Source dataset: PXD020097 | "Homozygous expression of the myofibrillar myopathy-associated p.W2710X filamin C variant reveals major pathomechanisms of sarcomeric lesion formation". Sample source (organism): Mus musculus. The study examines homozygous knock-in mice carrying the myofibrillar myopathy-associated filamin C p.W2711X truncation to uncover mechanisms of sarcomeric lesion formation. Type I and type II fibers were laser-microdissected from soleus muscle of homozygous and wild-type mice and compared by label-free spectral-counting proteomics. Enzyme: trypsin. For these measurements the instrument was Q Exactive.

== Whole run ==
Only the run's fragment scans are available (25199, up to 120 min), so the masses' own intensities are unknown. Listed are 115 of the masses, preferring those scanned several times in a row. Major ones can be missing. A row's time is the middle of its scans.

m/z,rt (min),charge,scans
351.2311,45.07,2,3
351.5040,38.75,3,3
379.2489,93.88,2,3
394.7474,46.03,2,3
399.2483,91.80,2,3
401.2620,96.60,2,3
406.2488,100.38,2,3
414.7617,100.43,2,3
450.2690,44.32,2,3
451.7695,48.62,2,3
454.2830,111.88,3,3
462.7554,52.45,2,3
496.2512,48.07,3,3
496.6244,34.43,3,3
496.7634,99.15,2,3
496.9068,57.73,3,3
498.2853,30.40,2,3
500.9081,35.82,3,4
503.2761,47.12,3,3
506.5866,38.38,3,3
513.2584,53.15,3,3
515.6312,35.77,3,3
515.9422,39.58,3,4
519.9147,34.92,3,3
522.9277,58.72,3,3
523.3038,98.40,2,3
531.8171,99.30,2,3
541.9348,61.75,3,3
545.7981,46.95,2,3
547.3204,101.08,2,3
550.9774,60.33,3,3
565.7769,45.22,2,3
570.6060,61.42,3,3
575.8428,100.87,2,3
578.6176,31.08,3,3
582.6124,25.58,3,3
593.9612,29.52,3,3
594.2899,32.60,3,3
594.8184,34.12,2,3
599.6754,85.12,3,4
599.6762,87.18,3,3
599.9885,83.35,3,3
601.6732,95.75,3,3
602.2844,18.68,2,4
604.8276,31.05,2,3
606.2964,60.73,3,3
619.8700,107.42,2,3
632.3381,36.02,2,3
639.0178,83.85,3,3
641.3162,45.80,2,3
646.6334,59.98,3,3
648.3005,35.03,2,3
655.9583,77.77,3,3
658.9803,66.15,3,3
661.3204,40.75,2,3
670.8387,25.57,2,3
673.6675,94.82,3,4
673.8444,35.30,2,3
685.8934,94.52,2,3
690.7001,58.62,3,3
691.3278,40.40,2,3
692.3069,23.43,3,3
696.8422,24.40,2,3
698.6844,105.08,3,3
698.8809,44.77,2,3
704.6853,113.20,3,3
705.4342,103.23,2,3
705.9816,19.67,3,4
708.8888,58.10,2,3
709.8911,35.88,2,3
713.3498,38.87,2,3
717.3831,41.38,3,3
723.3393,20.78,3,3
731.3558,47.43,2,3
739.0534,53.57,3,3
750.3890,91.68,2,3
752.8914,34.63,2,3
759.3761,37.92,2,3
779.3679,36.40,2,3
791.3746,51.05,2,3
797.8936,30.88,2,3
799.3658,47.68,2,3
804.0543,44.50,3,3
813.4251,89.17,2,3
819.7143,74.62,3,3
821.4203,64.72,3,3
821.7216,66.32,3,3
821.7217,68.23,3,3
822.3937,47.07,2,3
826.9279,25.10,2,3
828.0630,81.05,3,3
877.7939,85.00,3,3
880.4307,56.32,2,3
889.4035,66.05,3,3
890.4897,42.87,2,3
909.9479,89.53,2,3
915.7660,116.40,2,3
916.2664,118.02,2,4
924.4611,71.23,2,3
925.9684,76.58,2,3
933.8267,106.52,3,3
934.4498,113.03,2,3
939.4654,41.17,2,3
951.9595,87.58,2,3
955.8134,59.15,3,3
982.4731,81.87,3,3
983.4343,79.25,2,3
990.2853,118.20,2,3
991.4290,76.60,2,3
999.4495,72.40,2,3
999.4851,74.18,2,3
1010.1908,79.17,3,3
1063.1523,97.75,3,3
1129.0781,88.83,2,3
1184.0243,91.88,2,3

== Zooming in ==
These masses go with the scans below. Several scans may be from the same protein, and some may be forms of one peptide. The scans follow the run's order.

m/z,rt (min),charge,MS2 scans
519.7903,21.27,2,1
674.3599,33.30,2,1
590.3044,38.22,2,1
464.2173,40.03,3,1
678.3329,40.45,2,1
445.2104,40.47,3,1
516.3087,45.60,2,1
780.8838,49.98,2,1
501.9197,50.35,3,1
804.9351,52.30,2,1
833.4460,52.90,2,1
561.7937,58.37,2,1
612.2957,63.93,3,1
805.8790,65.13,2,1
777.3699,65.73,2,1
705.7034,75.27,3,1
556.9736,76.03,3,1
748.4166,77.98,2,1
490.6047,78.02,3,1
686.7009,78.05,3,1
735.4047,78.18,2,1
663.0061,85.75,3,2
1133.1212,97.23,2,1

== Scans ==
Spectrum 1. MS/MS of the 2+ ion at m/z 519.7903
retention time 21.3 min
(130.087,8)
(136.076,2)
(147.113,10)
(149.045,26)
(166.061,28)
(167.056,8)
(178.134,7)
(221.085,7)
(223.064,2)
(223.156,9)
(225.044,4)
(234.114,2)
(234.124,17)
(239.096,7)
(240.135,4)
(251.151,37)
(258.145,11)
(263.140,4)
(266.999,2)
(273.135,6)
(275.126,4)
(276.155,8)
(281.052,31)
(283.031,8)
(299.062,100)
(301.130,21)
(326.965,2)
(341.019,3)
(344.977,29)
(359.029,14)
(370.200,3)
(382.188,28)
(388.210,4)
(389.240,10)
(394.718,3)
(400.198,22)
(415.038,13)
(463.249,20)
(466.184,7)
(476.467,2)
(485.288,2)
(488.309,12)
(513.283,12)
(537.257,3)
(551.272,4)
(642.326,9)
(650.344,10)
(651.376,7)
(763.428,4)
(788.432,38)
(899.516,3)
Putative peptide: IHHYVIEK 0.99
Source protein: Titin (Ttn, A2ASS6)
Assigned peaks:
130.087	y1-NH3+
136.076	imm(Y)
147.113	y1+
223.156	a2+
251.151	b2+
258.145	y2-H2O+
276.155	y2+
370.200	b3-H2O+
388.210	b3+
389.240	y3+
394.718	y6++
400.198	internal HYV
463.249	y7++
488.309	y4+
513.283	internal HYVI
537.257	internal HHYV
551.272	b4+
650.344	b5+
651.376	y5+
763.428	b6+
788.432	y6+

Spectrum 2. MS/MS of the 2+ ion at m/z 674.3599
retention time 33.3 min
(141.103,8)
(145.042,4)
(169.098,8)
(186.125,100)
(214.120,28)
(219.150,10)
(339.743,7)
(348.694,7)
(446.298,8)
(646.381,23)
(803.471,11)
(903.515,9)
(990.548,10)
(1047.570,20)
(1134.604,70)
Putative peptide: NVSGSTK(fo)AEVTVK 0.85
Source protein: Titin (Ttn, A2ASS6)
Assigned peaks:
186.125	a2+
214.120	b2+
446.298	y4+
646.381	y6+
903.515	y8+
990.548	y9+
1047.570	y10+
1134.604	y11+

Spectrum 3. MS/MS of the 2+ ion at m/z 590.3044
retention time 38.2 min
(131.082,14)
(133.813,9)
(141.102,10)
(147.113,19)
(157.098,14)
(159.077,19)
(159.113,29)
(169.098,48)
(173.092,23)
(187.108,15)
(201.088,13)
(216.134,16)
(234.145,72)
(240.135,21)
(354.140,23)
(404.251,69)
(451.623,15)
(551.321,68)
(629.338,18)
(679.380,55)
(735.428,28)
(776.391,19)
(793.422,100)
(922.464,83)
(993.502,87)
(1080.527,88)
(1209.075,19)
Putative peptide: VSAENQFGISK 0.99
Source protein: Titin (Ttn, A2ASS6)
Assigned peaks:
131.082	internal SA-CO
147.113	y1+
159.077	internal SA
159.113	a2+
169.098	b2-H2O+
173.092	internal AE-CO
187.108	b2+
201.088	internal AE
216.134	y2-H2O+
234.145	y2+
240.135	b3-H2O+
404.251	y4+
551.321	y5+
679.380	y6+
776.391	y7-NH3+
793.422	y7+
922.464	y8+
993.502	y9+
1080.527	y10+

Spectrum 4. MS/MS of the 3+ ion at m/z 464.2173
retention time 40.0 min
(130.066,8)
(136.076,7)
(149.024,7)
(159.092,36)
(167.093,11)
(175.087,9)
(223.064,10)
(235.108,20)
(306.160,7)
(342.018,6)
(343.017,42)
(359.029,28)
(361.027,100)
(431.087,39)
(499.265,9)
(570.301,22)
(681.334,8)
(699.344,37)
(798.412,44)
Putative peptide: GSDFWVEAGH(cam)TK 0.35
Source protein: Titin (Ttn, A2ASS6), if the peptide is right
Assigned peaks:
159.092	imm(W)
499.265	y4+
570.301	y5+
681.334	y6-H2O+
699.344	y6+
798.412	y7+

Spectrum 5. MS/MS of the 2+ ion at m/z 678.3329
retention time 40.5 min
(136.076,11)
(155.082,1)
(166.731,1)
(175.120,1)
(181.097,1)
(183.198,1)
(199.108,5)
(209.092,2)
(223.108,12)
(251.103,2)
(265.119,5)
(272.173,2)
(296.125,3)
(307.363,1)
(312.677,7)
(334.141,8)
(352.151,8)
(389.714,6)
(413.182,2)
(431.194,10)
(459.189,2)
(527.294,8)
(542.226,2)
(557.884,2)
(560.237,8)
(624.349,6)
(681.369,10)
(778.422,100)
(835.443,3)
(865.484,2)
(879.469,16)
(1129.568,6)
Putative peptide: EPSYTPGPPSAPR 0.99
Source protein: Titin (Ttn, A2ASS6)
Assigned peaks:
136.076	imm(Y)
155.082	internal PG
175.120	y1+
199.108	a2+
209.092	b2-H2O+
223.108	internal SY-CO
251.103	internal SY
265.119	internal YT
272.173	y2+
296.125	b3-H2O+
312.677	y6++
334.141	internal SYT-H2O
352.151	internal SYT
389.714	y8++
459.189	b4-H2O+
527.294	y5+
560.237	b5-H2O+
624.349	y6+
681.369	y7+
778.422	y8+
879.469	y9+
1129.568	y11+

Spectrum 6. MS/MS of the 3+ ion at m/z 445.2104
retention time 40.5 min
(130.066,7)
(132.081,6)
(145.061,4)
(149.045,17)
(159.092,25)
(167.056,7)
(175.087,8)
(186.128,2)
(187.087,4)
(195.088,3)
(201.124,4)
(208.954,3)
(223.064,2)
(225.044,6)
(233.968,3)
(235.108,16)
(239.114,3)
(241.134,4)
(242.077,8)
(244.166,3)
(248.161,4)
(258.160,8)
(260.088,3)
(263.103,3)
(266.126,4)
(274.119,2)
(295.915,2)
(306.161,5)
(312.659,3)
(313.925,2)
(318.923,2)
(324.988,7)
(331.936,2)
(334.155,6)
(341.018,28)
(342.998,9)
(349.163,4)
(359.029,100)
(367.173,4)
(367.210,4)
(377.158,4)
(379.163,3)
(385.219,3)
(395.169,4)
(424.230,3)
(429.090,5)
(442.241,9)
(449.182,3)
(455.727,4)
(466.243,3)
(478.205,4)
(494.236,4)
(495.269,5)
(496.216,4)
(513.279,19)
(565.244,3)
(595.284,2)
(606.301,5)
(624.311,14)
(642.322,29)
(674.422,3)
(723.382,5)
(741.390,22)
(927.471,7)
Putative peptide: GSDFWVEAGHTK 0.99
Source protein: Titin (Ttn, A2ASS6)
Assigned peaks:
145.061	b2+
159.092	imm(W)
242.077	b3-H2O+
248.161	y2+
260.088	b3+
266.126	internal AGH
312.659	y6-H2O++
367.173	internal AGHT
367.210	y3-H2O+
385.219	y3+
395.169	internal EAGH
424.230	y4-H2O+
442.241	y4+
449.182	internal DFW
455.727	y8-NH3++
495.269	y5-H2O+
513.279	y5+
595.284	y10++
624.311	y6-H2O+
642.322	y6+
723.382	y7-H2O+
741.390	y7+
927.471	y8+

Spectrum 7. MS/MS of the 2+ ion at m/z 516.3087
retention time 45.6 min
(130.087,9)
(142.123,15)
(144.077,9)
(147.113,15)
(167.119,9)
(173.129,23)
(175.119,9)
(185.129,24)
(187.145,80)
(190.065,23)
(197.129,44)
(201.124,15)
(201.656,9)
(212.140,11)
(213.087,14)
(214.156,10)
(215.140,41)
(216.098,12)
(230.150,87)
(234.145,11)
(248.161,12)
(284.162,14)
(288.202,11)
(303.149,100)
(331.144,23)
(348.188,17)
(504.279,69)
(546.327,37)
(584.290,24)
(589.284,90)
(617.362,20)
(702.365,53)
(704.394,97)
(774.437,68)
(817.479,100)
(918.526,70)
Putative peptide: ITLSIK(fo)NSK 0.90
Source protein: Titin (Ttn, A2ASS6)
Assigned peaks:
130.087	y1-NH3+
147.113	y1+
173.129	internal LS-CO
187.145	a2+
197.129	b2-H2O+
201.124	internal LS
215.140	b2+
234.145	y2+
348.188	y3+
504.279	y4+
617.362	y5+
704.394	y6+
817.479	y7+
918.526	y8+

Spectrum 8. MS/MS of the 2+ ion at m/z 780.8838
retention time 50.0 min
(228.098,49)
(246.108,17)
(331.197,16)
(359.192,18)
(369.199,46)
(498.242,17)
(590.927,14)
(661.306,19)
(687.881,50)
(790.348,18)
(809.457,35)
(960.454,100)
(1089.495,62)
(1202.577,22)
Putative peptide: STGLIEGLEYEH(cam)R 0.70
Source protein: Titin (Ttn, A2ASS6), if the peptide is right
Assigned peaks:
228.098	b3-H2O+
246.108	b3+
331.197	a4+
359.192	b4+
369.199	y2+
498.242	y3+
661.306	y4+
790.348	y5+
960.454	y7+
1089.495	y8+
1202.577	y9+

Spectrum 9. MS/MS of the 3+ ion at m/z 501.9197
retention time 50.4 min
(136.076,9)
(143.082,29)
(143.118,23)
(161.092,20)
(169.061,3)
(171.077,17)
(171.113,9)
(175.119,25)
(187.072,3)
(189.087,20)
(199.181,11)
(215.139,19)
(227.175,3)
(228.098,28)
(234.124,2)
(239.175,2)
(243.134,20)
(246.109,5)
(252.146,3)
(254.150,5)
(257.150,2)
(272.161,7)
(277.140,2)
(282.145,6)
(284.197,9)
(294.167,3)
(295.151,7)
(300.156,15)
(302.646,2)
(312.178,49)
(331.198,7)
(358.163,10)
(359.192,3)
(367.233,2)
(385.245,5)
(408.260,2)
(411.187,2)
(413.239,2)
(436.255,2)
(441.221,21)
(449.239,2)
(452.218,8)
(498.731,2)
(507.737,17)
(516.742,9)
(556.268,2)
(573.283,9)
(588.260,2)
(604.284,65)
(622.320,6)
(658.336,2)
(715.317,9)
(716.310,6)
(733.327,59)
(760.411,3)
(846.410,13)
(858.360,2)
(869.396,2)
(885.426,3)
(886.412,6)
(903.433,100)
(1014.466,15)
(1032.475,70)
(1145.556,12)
Putative peptide: STGLIEGLEYEHR 0.99
Source protein: Titin (Ttn, A2ASS6)
Assigned peaks:
136.076	imm(Y)
143.118	internal GL-CO
161.092	a2+
169.061	internal EG-H2O
171.077	b2-H2O+
171.113	internal GL
175.119	y1+
187.072	internal EG
189.087	b2+
199.181	internal LI-CO
215.139	internal IE-CO
227.175	internal LI
228.098	b3-H2O+
243.134	internal IE
246.109	b3+
254.150	internal TGL-H2O
272.161	internal TGL
282.145	internal IEG-H2O
284.197	internal GLI
294.167	y2-H2O+
295.151	y2-NH3+
300.156	internal IEG
302.646	y4++
312.178	y2+
331.198	a4+
358.163	y5-H2O++
359.192	b4+
385.245	internal TGLI
413.239	internal GLIE
441.221	y3+
452.218	y7++
507.737	y8-H2O++
516.742	y8++
573.283	y9++
604.284	y4+
658.336	b7+
715.317	y5-H2O+
733.327	y5+
846.410	y6+
885.426	y7-H2O+
886.412	y7-NH3+
903.433	y7+
1014.466	y8-H2O+
1032.475	y8+
1145.556	y9+

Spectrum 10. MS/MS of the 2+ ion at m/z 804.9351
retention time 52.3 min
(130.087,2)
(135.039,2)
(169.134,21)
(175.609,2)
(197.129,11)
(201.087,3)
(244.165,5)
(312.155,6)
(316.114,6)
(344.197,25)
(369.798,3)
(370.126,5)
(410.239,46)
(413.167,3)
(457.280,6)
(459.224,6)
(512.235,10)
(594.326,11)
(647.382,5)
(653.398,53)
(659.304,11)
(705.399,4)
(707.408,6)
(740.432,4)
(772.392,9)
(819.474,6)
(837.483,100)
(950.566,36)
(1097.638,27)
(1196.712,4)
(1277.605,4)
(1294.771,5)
Putative peptide: AEDPVFLPSPPSKPK 0.99
Source protein: Titin (Ttn, A2ASS6)
Assigned peaks:
130.087	y1-NH3+
169.134	internal PV-CO
197.129	internal PV
201.087	b2+
244.165	y2+
312.155	internal DPV
316.114	b3+
344.197	internal PVF
410.239	y8-H2O++
413.167	b4+
457.280	internal PVFL
459.224	internal DPVF
512.235	b5+
594.326	internal PSPPSK
647.382	y12++
653.398	y6+
659.304	b6+
740.432	y7+
772.392	b7+
819.474	y8-H2O+
837.483	y8+
950.566	y9+
1097.638	y10+
1196.712	y11+

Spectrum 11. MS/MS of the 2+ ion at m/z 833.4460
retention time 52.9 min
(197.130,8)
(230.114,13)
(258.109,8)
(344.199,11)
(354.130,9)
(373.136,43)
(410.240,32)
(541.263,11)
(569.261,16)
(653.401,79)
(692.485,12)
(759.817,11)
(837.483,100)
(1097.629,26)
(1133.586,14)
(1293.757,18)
Putative peptide: (cam)-AEDPVFLPSPPSKPK 0.35
Source protein: Titin (Ttn, A2ASS6), if the peptide is right
Assigned peaks:
197.130	internal PV
230.114	a2+
258.109	b2+
344.199	internal PVF
373.136	b3+
410.240	y8-H2O++
541.263	a5+
569.261	b5+
653.401	y6+
837.483	y8+
1097.629	y10+
1293.757	y12+

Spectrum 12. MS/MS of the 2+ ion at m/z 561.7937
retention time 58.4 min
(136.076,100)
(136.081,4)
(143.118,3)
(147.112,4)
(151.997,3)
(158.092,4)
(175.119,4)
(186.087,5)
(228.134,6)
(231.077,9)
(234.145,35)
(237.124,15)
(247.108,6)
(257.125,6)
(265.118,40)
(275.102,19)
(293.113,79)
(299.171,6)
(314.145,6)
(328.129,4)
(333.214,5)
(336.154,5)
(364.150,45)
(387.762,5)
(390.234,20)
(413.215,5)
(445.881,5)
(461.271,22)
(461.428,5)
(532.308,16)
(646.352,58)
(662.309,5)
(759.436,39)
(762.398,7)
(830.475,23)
Putative peptide: (fo)-TYALNAAGVSK 0.85
Source protein: Titin (Ttn, A2ASS6)
Assigned peaks:
136.076	imm(Y)
147.112	y1+
158.092	internal NA-CO
186.087	internal NA
228.134	internal LN
234.145	y2+
257.125	internal NAA
265.118	a2+
275.102	b2-H2O+
293.113	b2+
299.171	internal ALN
314.145	internal NAAG
333.214	y3+
336.154	a3+
364.150	b3+
390.234	y4+
461.271	y5+
532.308	y6+
646.352	y7+
662.309	b6+
759.436	y8+
830.475	y9+

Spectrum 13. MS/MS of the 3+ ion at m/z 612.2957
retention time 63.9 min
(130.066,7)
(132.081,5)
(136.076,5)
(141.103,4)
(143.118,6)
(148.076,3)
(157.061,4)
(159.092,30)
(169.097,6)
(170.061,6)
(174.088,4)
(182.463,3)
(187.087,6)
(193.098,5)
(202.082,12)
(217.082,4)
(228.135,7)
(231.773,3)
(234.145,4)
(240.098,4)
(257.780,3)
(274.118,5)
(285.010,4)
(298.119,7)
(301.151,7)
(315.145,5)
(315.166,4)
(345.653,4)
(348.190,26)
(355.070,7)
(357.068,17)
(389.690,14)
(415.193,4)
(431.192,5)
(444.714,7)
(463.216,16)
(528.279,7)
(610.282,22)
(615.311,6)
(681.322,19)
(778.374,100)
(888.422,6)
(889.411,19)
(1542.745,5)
Putative peptide: NSVNLSWQQPAFDGGSK 0.99
Source protein: Titin (Ttn, A2ASS6)
Assigned peaks:
141.103	internal PA-CO
159.092	imm(W)
169.097	internal PA
174.088	a2+
202.082	b2+
228.135	internal NL
234.145	y2+
274.118	internal SW
301.151	b3+
315.145	internal WQ
315.166	internal NLS
348.190	y4+
389.690	y8++
415.193	b4+
431.192	internal PAFD
444.714	y9-H2O++
463.216	y5+
528.279	b5+
610.282	y6+
615.311	b6+
681.322	y7+
778.374	y8+
888.422	y9-H2O+
889.411	y9-NH3+

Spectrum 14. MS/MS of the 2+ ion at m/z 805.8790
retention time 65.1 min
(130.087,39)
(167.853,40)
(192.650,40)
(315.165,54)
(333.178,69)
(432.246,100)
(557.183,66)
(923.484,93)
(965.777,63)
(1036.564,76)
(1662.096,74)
Putative peptide: DDGGTEITNYIVE(cam)K 0.40
Source protein: Titin (Ttn, A2ASS6), if the peptide is right
Assigned peaks:
130.087	y1-NH3+
315.165	y2-H2O+
333.178	y2+
432.246	y3+
557.183	b6-H2O+
923.484	y7+
1036.564	y8+

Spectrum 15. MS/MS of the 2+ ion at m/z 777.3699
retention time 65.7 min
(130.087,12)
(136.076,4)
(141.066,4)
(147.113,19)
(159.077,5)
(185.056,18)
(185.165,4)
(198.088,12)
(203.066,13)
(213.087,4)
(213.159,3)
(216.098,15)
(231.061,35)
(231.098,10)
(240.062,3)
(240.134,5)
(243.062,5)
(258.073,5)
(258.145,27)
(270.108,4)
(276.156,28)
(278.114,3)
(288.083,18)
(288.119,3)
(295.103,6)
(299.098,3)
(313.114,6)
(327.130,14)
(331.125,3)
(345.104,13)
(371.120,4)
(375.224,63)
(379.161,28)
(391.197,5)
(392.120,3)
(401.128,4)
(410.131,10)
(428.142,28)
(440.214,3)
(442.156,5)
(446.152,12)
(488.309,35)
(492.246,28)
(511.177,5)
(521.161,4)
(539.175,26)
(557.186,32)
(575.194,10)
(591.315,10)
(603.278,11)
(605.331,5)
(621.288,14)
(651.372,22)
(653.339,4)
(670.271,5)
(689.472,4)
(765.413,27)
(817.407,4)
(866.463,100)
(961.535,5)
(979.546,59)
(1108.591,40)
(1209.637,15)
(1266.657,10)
Putative peptide: DDGGTEITNYIVEK 0.99
Source protein: Titin (Ttn, A2ASS6)
Assigned peaks:
130.087	y1-NH3+
136.076	imm(Y)
141.066	internal GT-H2O
147.113	y1+
159.077	internal GT
185.165	internal IV-CO
198.088	internal TN-H2O
203.066	a2+
213.087	internal TE-H2O
213.159	internal IV
216.098	internal TN
231.061	b2+
231.098	internal TE
258.145	y2-H2O+
270.108	internal GTE-H2O
276.156	y2+
278.114	internal NY
288.083	b3+
288.119	internal GTE
331.125	internal DGGT
345.104	b4+
375.224	y3+
379.161	internal TNY
391.197	internal NYI
428.142	b5-H2O+
446.152	b5+
488.309	y4+
492.246	internal ITNY
557.186	b6-H2O+
575.194	b6+
651.372	y5+
653.339	y12-H2O++
670.271	b7-H2O+
765.413	y6+
866.463	y7+
961.535	y8-H2O+
979.546	y8+
1108.591	y9+
1209.637	y10+
1266.657	y11+

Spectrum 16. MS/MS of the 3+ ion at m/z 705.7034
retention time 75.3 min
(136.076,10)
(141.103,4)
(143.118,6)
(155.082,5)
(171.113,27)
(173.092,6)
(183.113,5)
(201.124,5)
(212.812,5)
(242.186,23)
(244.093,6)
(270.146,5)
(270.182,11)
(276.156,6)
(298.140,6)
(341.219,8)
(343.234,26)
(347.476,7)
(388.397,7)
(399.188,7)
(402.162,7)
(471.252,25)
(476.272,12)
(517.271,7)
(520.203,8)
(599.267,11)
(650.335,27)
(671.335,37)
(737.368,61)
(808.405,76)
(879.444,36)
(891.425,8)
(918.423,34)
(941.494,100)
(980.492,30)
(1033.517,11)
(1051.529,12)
Putative peptide: (cam)-VLASNEYGIGLPAETAEPVK 0.40
Source protein: Titin (Ttn, A2ASS6), if the peptide is right
Assigned peaks:
136.076	imm(Y)
143.118	internal GI-CO
155.082	internal TA-H2O
171.113	internal GI
173.092	internal TA
242.186	a2+
244.093	internal NE
270.182	b2+
298.140	internal PAE
341.219	b3+
343.234	y3+
399.188	internal PAET
402.162	internal ASNE
471.252	y9++
599.267	internal PAETAE
671.335	b6+
891.425	b8+
941.494	y9+

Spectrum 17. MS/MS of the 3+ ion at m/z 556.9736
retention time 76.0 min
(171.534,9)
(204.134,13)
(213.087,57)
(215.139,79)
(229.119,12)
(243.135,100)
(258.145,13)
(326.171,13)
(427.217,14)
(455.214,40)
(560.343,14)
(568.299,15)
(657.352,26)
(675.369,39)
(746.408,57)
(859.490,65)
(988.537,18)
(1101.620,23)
Putative peptide: LEIPDLELADDLK(cam)K 0.35 or LEIPDLELADD(cam)LKK 0.25 or LEIPDLELADDLKK(cam) 0.15
The doubt is over which residue is modified.
Source protein: Titin (Ttn, A2ASS6), if the peptide is right
Assigned peaks (top candidate):
213.087	internal PD
215.139	a2+
229.119	internal DL
243.135	b2+
326.171	internal IPD
455.214	internal EIPD
560.343	y4+
568.299	b5+
657.352	y11++
675.369	y5+
746.408	y6+
859.490	y7+
988.537	y8+
1101.620	y9+

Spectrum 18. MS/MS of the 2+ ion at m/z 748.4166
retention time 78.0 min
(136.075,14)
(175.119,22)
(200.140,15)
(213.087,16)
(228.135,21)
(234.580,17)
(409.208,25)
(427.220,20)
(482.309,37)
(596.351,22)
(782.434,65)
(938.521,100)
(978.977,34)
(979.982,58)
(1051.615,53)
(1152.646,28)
Putative peptide: ETITLK(fo)WNPPLR 0.90
Source protein: Titin (Ttn, A2ASS6)
Assigned peaks:
175.119	y1+
213.087	b2-H2O+
427.220	b4-H2O+
482.309	y4+
596.351	y5+
782.434	y6+
938.521	y7+
1152.646	y9+

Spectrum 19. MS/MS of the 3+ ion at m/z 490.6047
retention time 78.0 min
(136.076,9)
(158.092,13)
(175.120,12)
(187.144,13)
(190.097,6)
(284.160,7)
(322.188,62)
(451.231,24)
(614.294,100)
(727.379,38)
Putative peptide: VTTISAGLIYEFR 0.90
Source protein: Titin (Ttn, A2ASS6)
Assigned peaks:
136.076	imm(Y)
158.092	y1-NH3+
175.120	y1+
284.160	b3-H2O+
322.188	y2+
451.231	y3+
614.294	y4+
727.379	y5+

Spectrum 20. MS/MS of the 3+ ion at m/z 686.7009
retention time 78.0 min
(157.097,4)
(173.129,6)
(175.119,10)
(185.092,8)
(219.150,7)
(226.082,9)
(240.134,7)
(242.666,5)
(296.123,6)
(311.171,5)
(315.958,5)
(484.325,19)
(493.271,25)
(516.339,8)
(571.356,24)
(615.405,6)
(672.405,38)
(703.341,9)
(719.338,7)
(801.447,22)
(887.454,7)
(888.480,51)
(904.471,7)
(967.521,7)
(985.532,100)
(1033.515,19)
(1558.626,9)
Putative peptide: VFAENAAGLSLPSETSPLVR 0.90
Source protein: Titin (Ttn, A2ASS6)
Assigned peaks:
157.097	internal PS-CO
175.119	y1+
185.092	internal PS
219.150	a2+
242.666	y4++
484.325	y4+
493.271	y9++
571.356	y5+
672.405	y6+
703.341	b7+
801.447	y7+
888.480	y8+
967.521	y9-H2O+
985.532	y9+

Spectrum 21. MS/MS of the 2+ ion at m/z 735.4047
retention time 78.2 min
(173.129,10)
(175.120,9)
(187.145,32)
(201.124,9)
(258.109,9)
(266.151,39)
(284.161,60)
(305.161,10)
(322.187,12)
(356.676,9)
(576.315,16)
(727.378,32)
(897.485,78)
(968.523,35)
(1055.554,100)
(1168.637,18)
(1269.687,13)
Same neutral mass as scan 19, at another charge and at about the same time. The peaks in common include that scan's y1+, y2+ and y5+.
Putative peptide: VTTISAGLIYEFR 0.99
Source protein: Titin (Ttn, A2ASS6)
Assigned peaks:
173.129	a2+
175.120	y1+
201.124	b2+
284.161	b3-H2O+
305.161	y2-NH3+
322.187	y2+
576.315	y10-NH3++
727.378	y5+
897.485	y7+
968.523	y8+
1055.554	y9+
1168.637	y10+
1269.687	y11+

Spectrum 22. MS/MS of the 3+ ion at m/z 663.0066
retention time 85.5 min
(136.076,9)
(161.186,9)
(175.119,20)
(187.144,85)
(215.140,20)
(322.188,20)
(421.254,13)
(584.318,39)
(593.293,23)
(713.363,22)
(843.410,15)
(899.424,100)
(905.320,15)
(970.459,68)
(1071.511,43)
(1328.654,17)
Putative peptide: TLETTISGLTAGEEYVFR 0.99
Source protein: Titin (Ttn, A2ASS6)
Assigned peaks:
136.076	imm(Y)
175.119	y1+
187.144	a2+
215.140	b2+
322.188	y2+
421.254	y3+
584.318	y4+
713.363	y5+
899.424	y7+
970.459	y8+
1071.511	y9+
1328.654	y12+

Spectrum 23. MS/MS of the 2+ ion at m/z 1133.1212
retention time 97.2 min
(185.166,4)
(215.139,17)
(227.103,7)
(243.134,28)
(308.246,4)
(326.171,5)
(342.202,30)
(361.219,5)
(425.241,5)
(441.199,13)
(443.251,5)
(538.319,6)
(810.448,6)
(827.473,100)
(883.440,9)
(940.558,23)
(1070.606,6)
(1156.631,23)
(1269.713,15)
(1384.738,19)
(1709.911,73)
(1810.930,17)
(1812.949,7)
Putative peptide: ELVITPEVDLSEIPGAQISVR 0.98
Source protein: Titin (Ttn, A2ASS6)
Assigned peaks:
215.139	a2+
227.103	internal PE
243.134	b2+
326.171	internal PEV
342.202	b3+
361.219	y3+
441.199	internal PEVD
443.251	internal LSEI
538.319	b5-H2O+
810.448	y8-NH3+
827.473	y8+
940.558	y9+
1156.631	y11+
1269.713	y12+
1384.738	y13+
1709.911	y16+

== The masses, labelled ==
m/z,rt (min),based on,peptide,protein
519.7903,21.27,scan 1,IHHYVIEK,Ttn
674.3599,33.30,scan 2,NVSGSTK(fo)AEVTVK,Ttn
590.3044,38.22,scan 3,VSAENQFGISK,Ttn
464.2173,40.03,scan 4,GSDFWVEAGH(cam)TK (only a guess),"Ttn, if the peptide is right"
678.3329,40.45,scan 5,EPSYTPGPPSAPR,Ttn
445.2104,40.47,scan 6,GSDFWVEAGHTK,Ttn
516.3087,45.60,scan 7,ITLSIK(fo)NSK,Ttn
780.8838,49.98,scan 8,STGLIEGLEYEH(cam)R (uncertain),"Ttn, if the peptide is right"
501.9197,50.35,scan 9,STGLIEGLEYEHR,Ttn
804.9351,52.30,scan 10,AEDPVFLPSPPSKPK,Ttn
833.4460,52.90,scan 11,(cam)-AEDPVFLPSPPSKPK (only a guess),"Ttn, if the peptide is right"
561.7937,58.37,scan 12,(fo)-TYALNAAGVSK,Ttn
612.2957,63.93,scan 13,NSVNLSWQQPAFDGGSK,Ttn
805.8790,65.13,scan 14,DDGGTEITNYIVE(cam)K (only a guess),"Ttn, if the peptide is right"
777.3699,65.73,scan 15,DDGGTEITNYIVEK,Ttn
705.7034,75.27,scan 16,(cam)-VLASNEYGIGLPAETAEPVK (only a guess),"Ttn, if the peptide is right"
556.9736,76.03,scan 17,LEIPDLELADDLK(cam)K (only a guess),"Ttn, if the peptide is right"
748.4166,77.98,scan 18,ETITLK(fo)WNPPLR,Ttn
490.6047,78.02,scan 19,VTTISAGLIYEFR,Ttn
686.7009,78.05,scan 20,VFAENAAGLSLPSETSPLVR,Ttn
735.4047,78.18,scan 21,VTTISAGLIYEFR,Ttn
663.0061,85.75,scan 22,TLETTISGLTAGEEYVFR,Ttn
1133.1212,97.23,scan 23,ELVITPEVDLSEIPGAQISVR,Ttn

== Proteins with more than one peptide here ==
- Scans 1, 2, 3, 5, 6, 7, 9, 10, 12, 13, 15, 18, 19, 20, 21, 22 and 23: 16 peptides of Titin (Ttn, A2ASS6). These scans cover residues 27139-27156, 27846-27880, 28520-28532, 28571-28587, 29345-29365, 29408-29416, 29658-29669, 29824-29836, 30269-30276, 30377-30388, 30556-30569, 30704-30714, 31126-31138, 31782-31794 and 32091-32101 of its 35213 residues. Scans 4, 8, 11, 14, 16 and 17 may belong here too.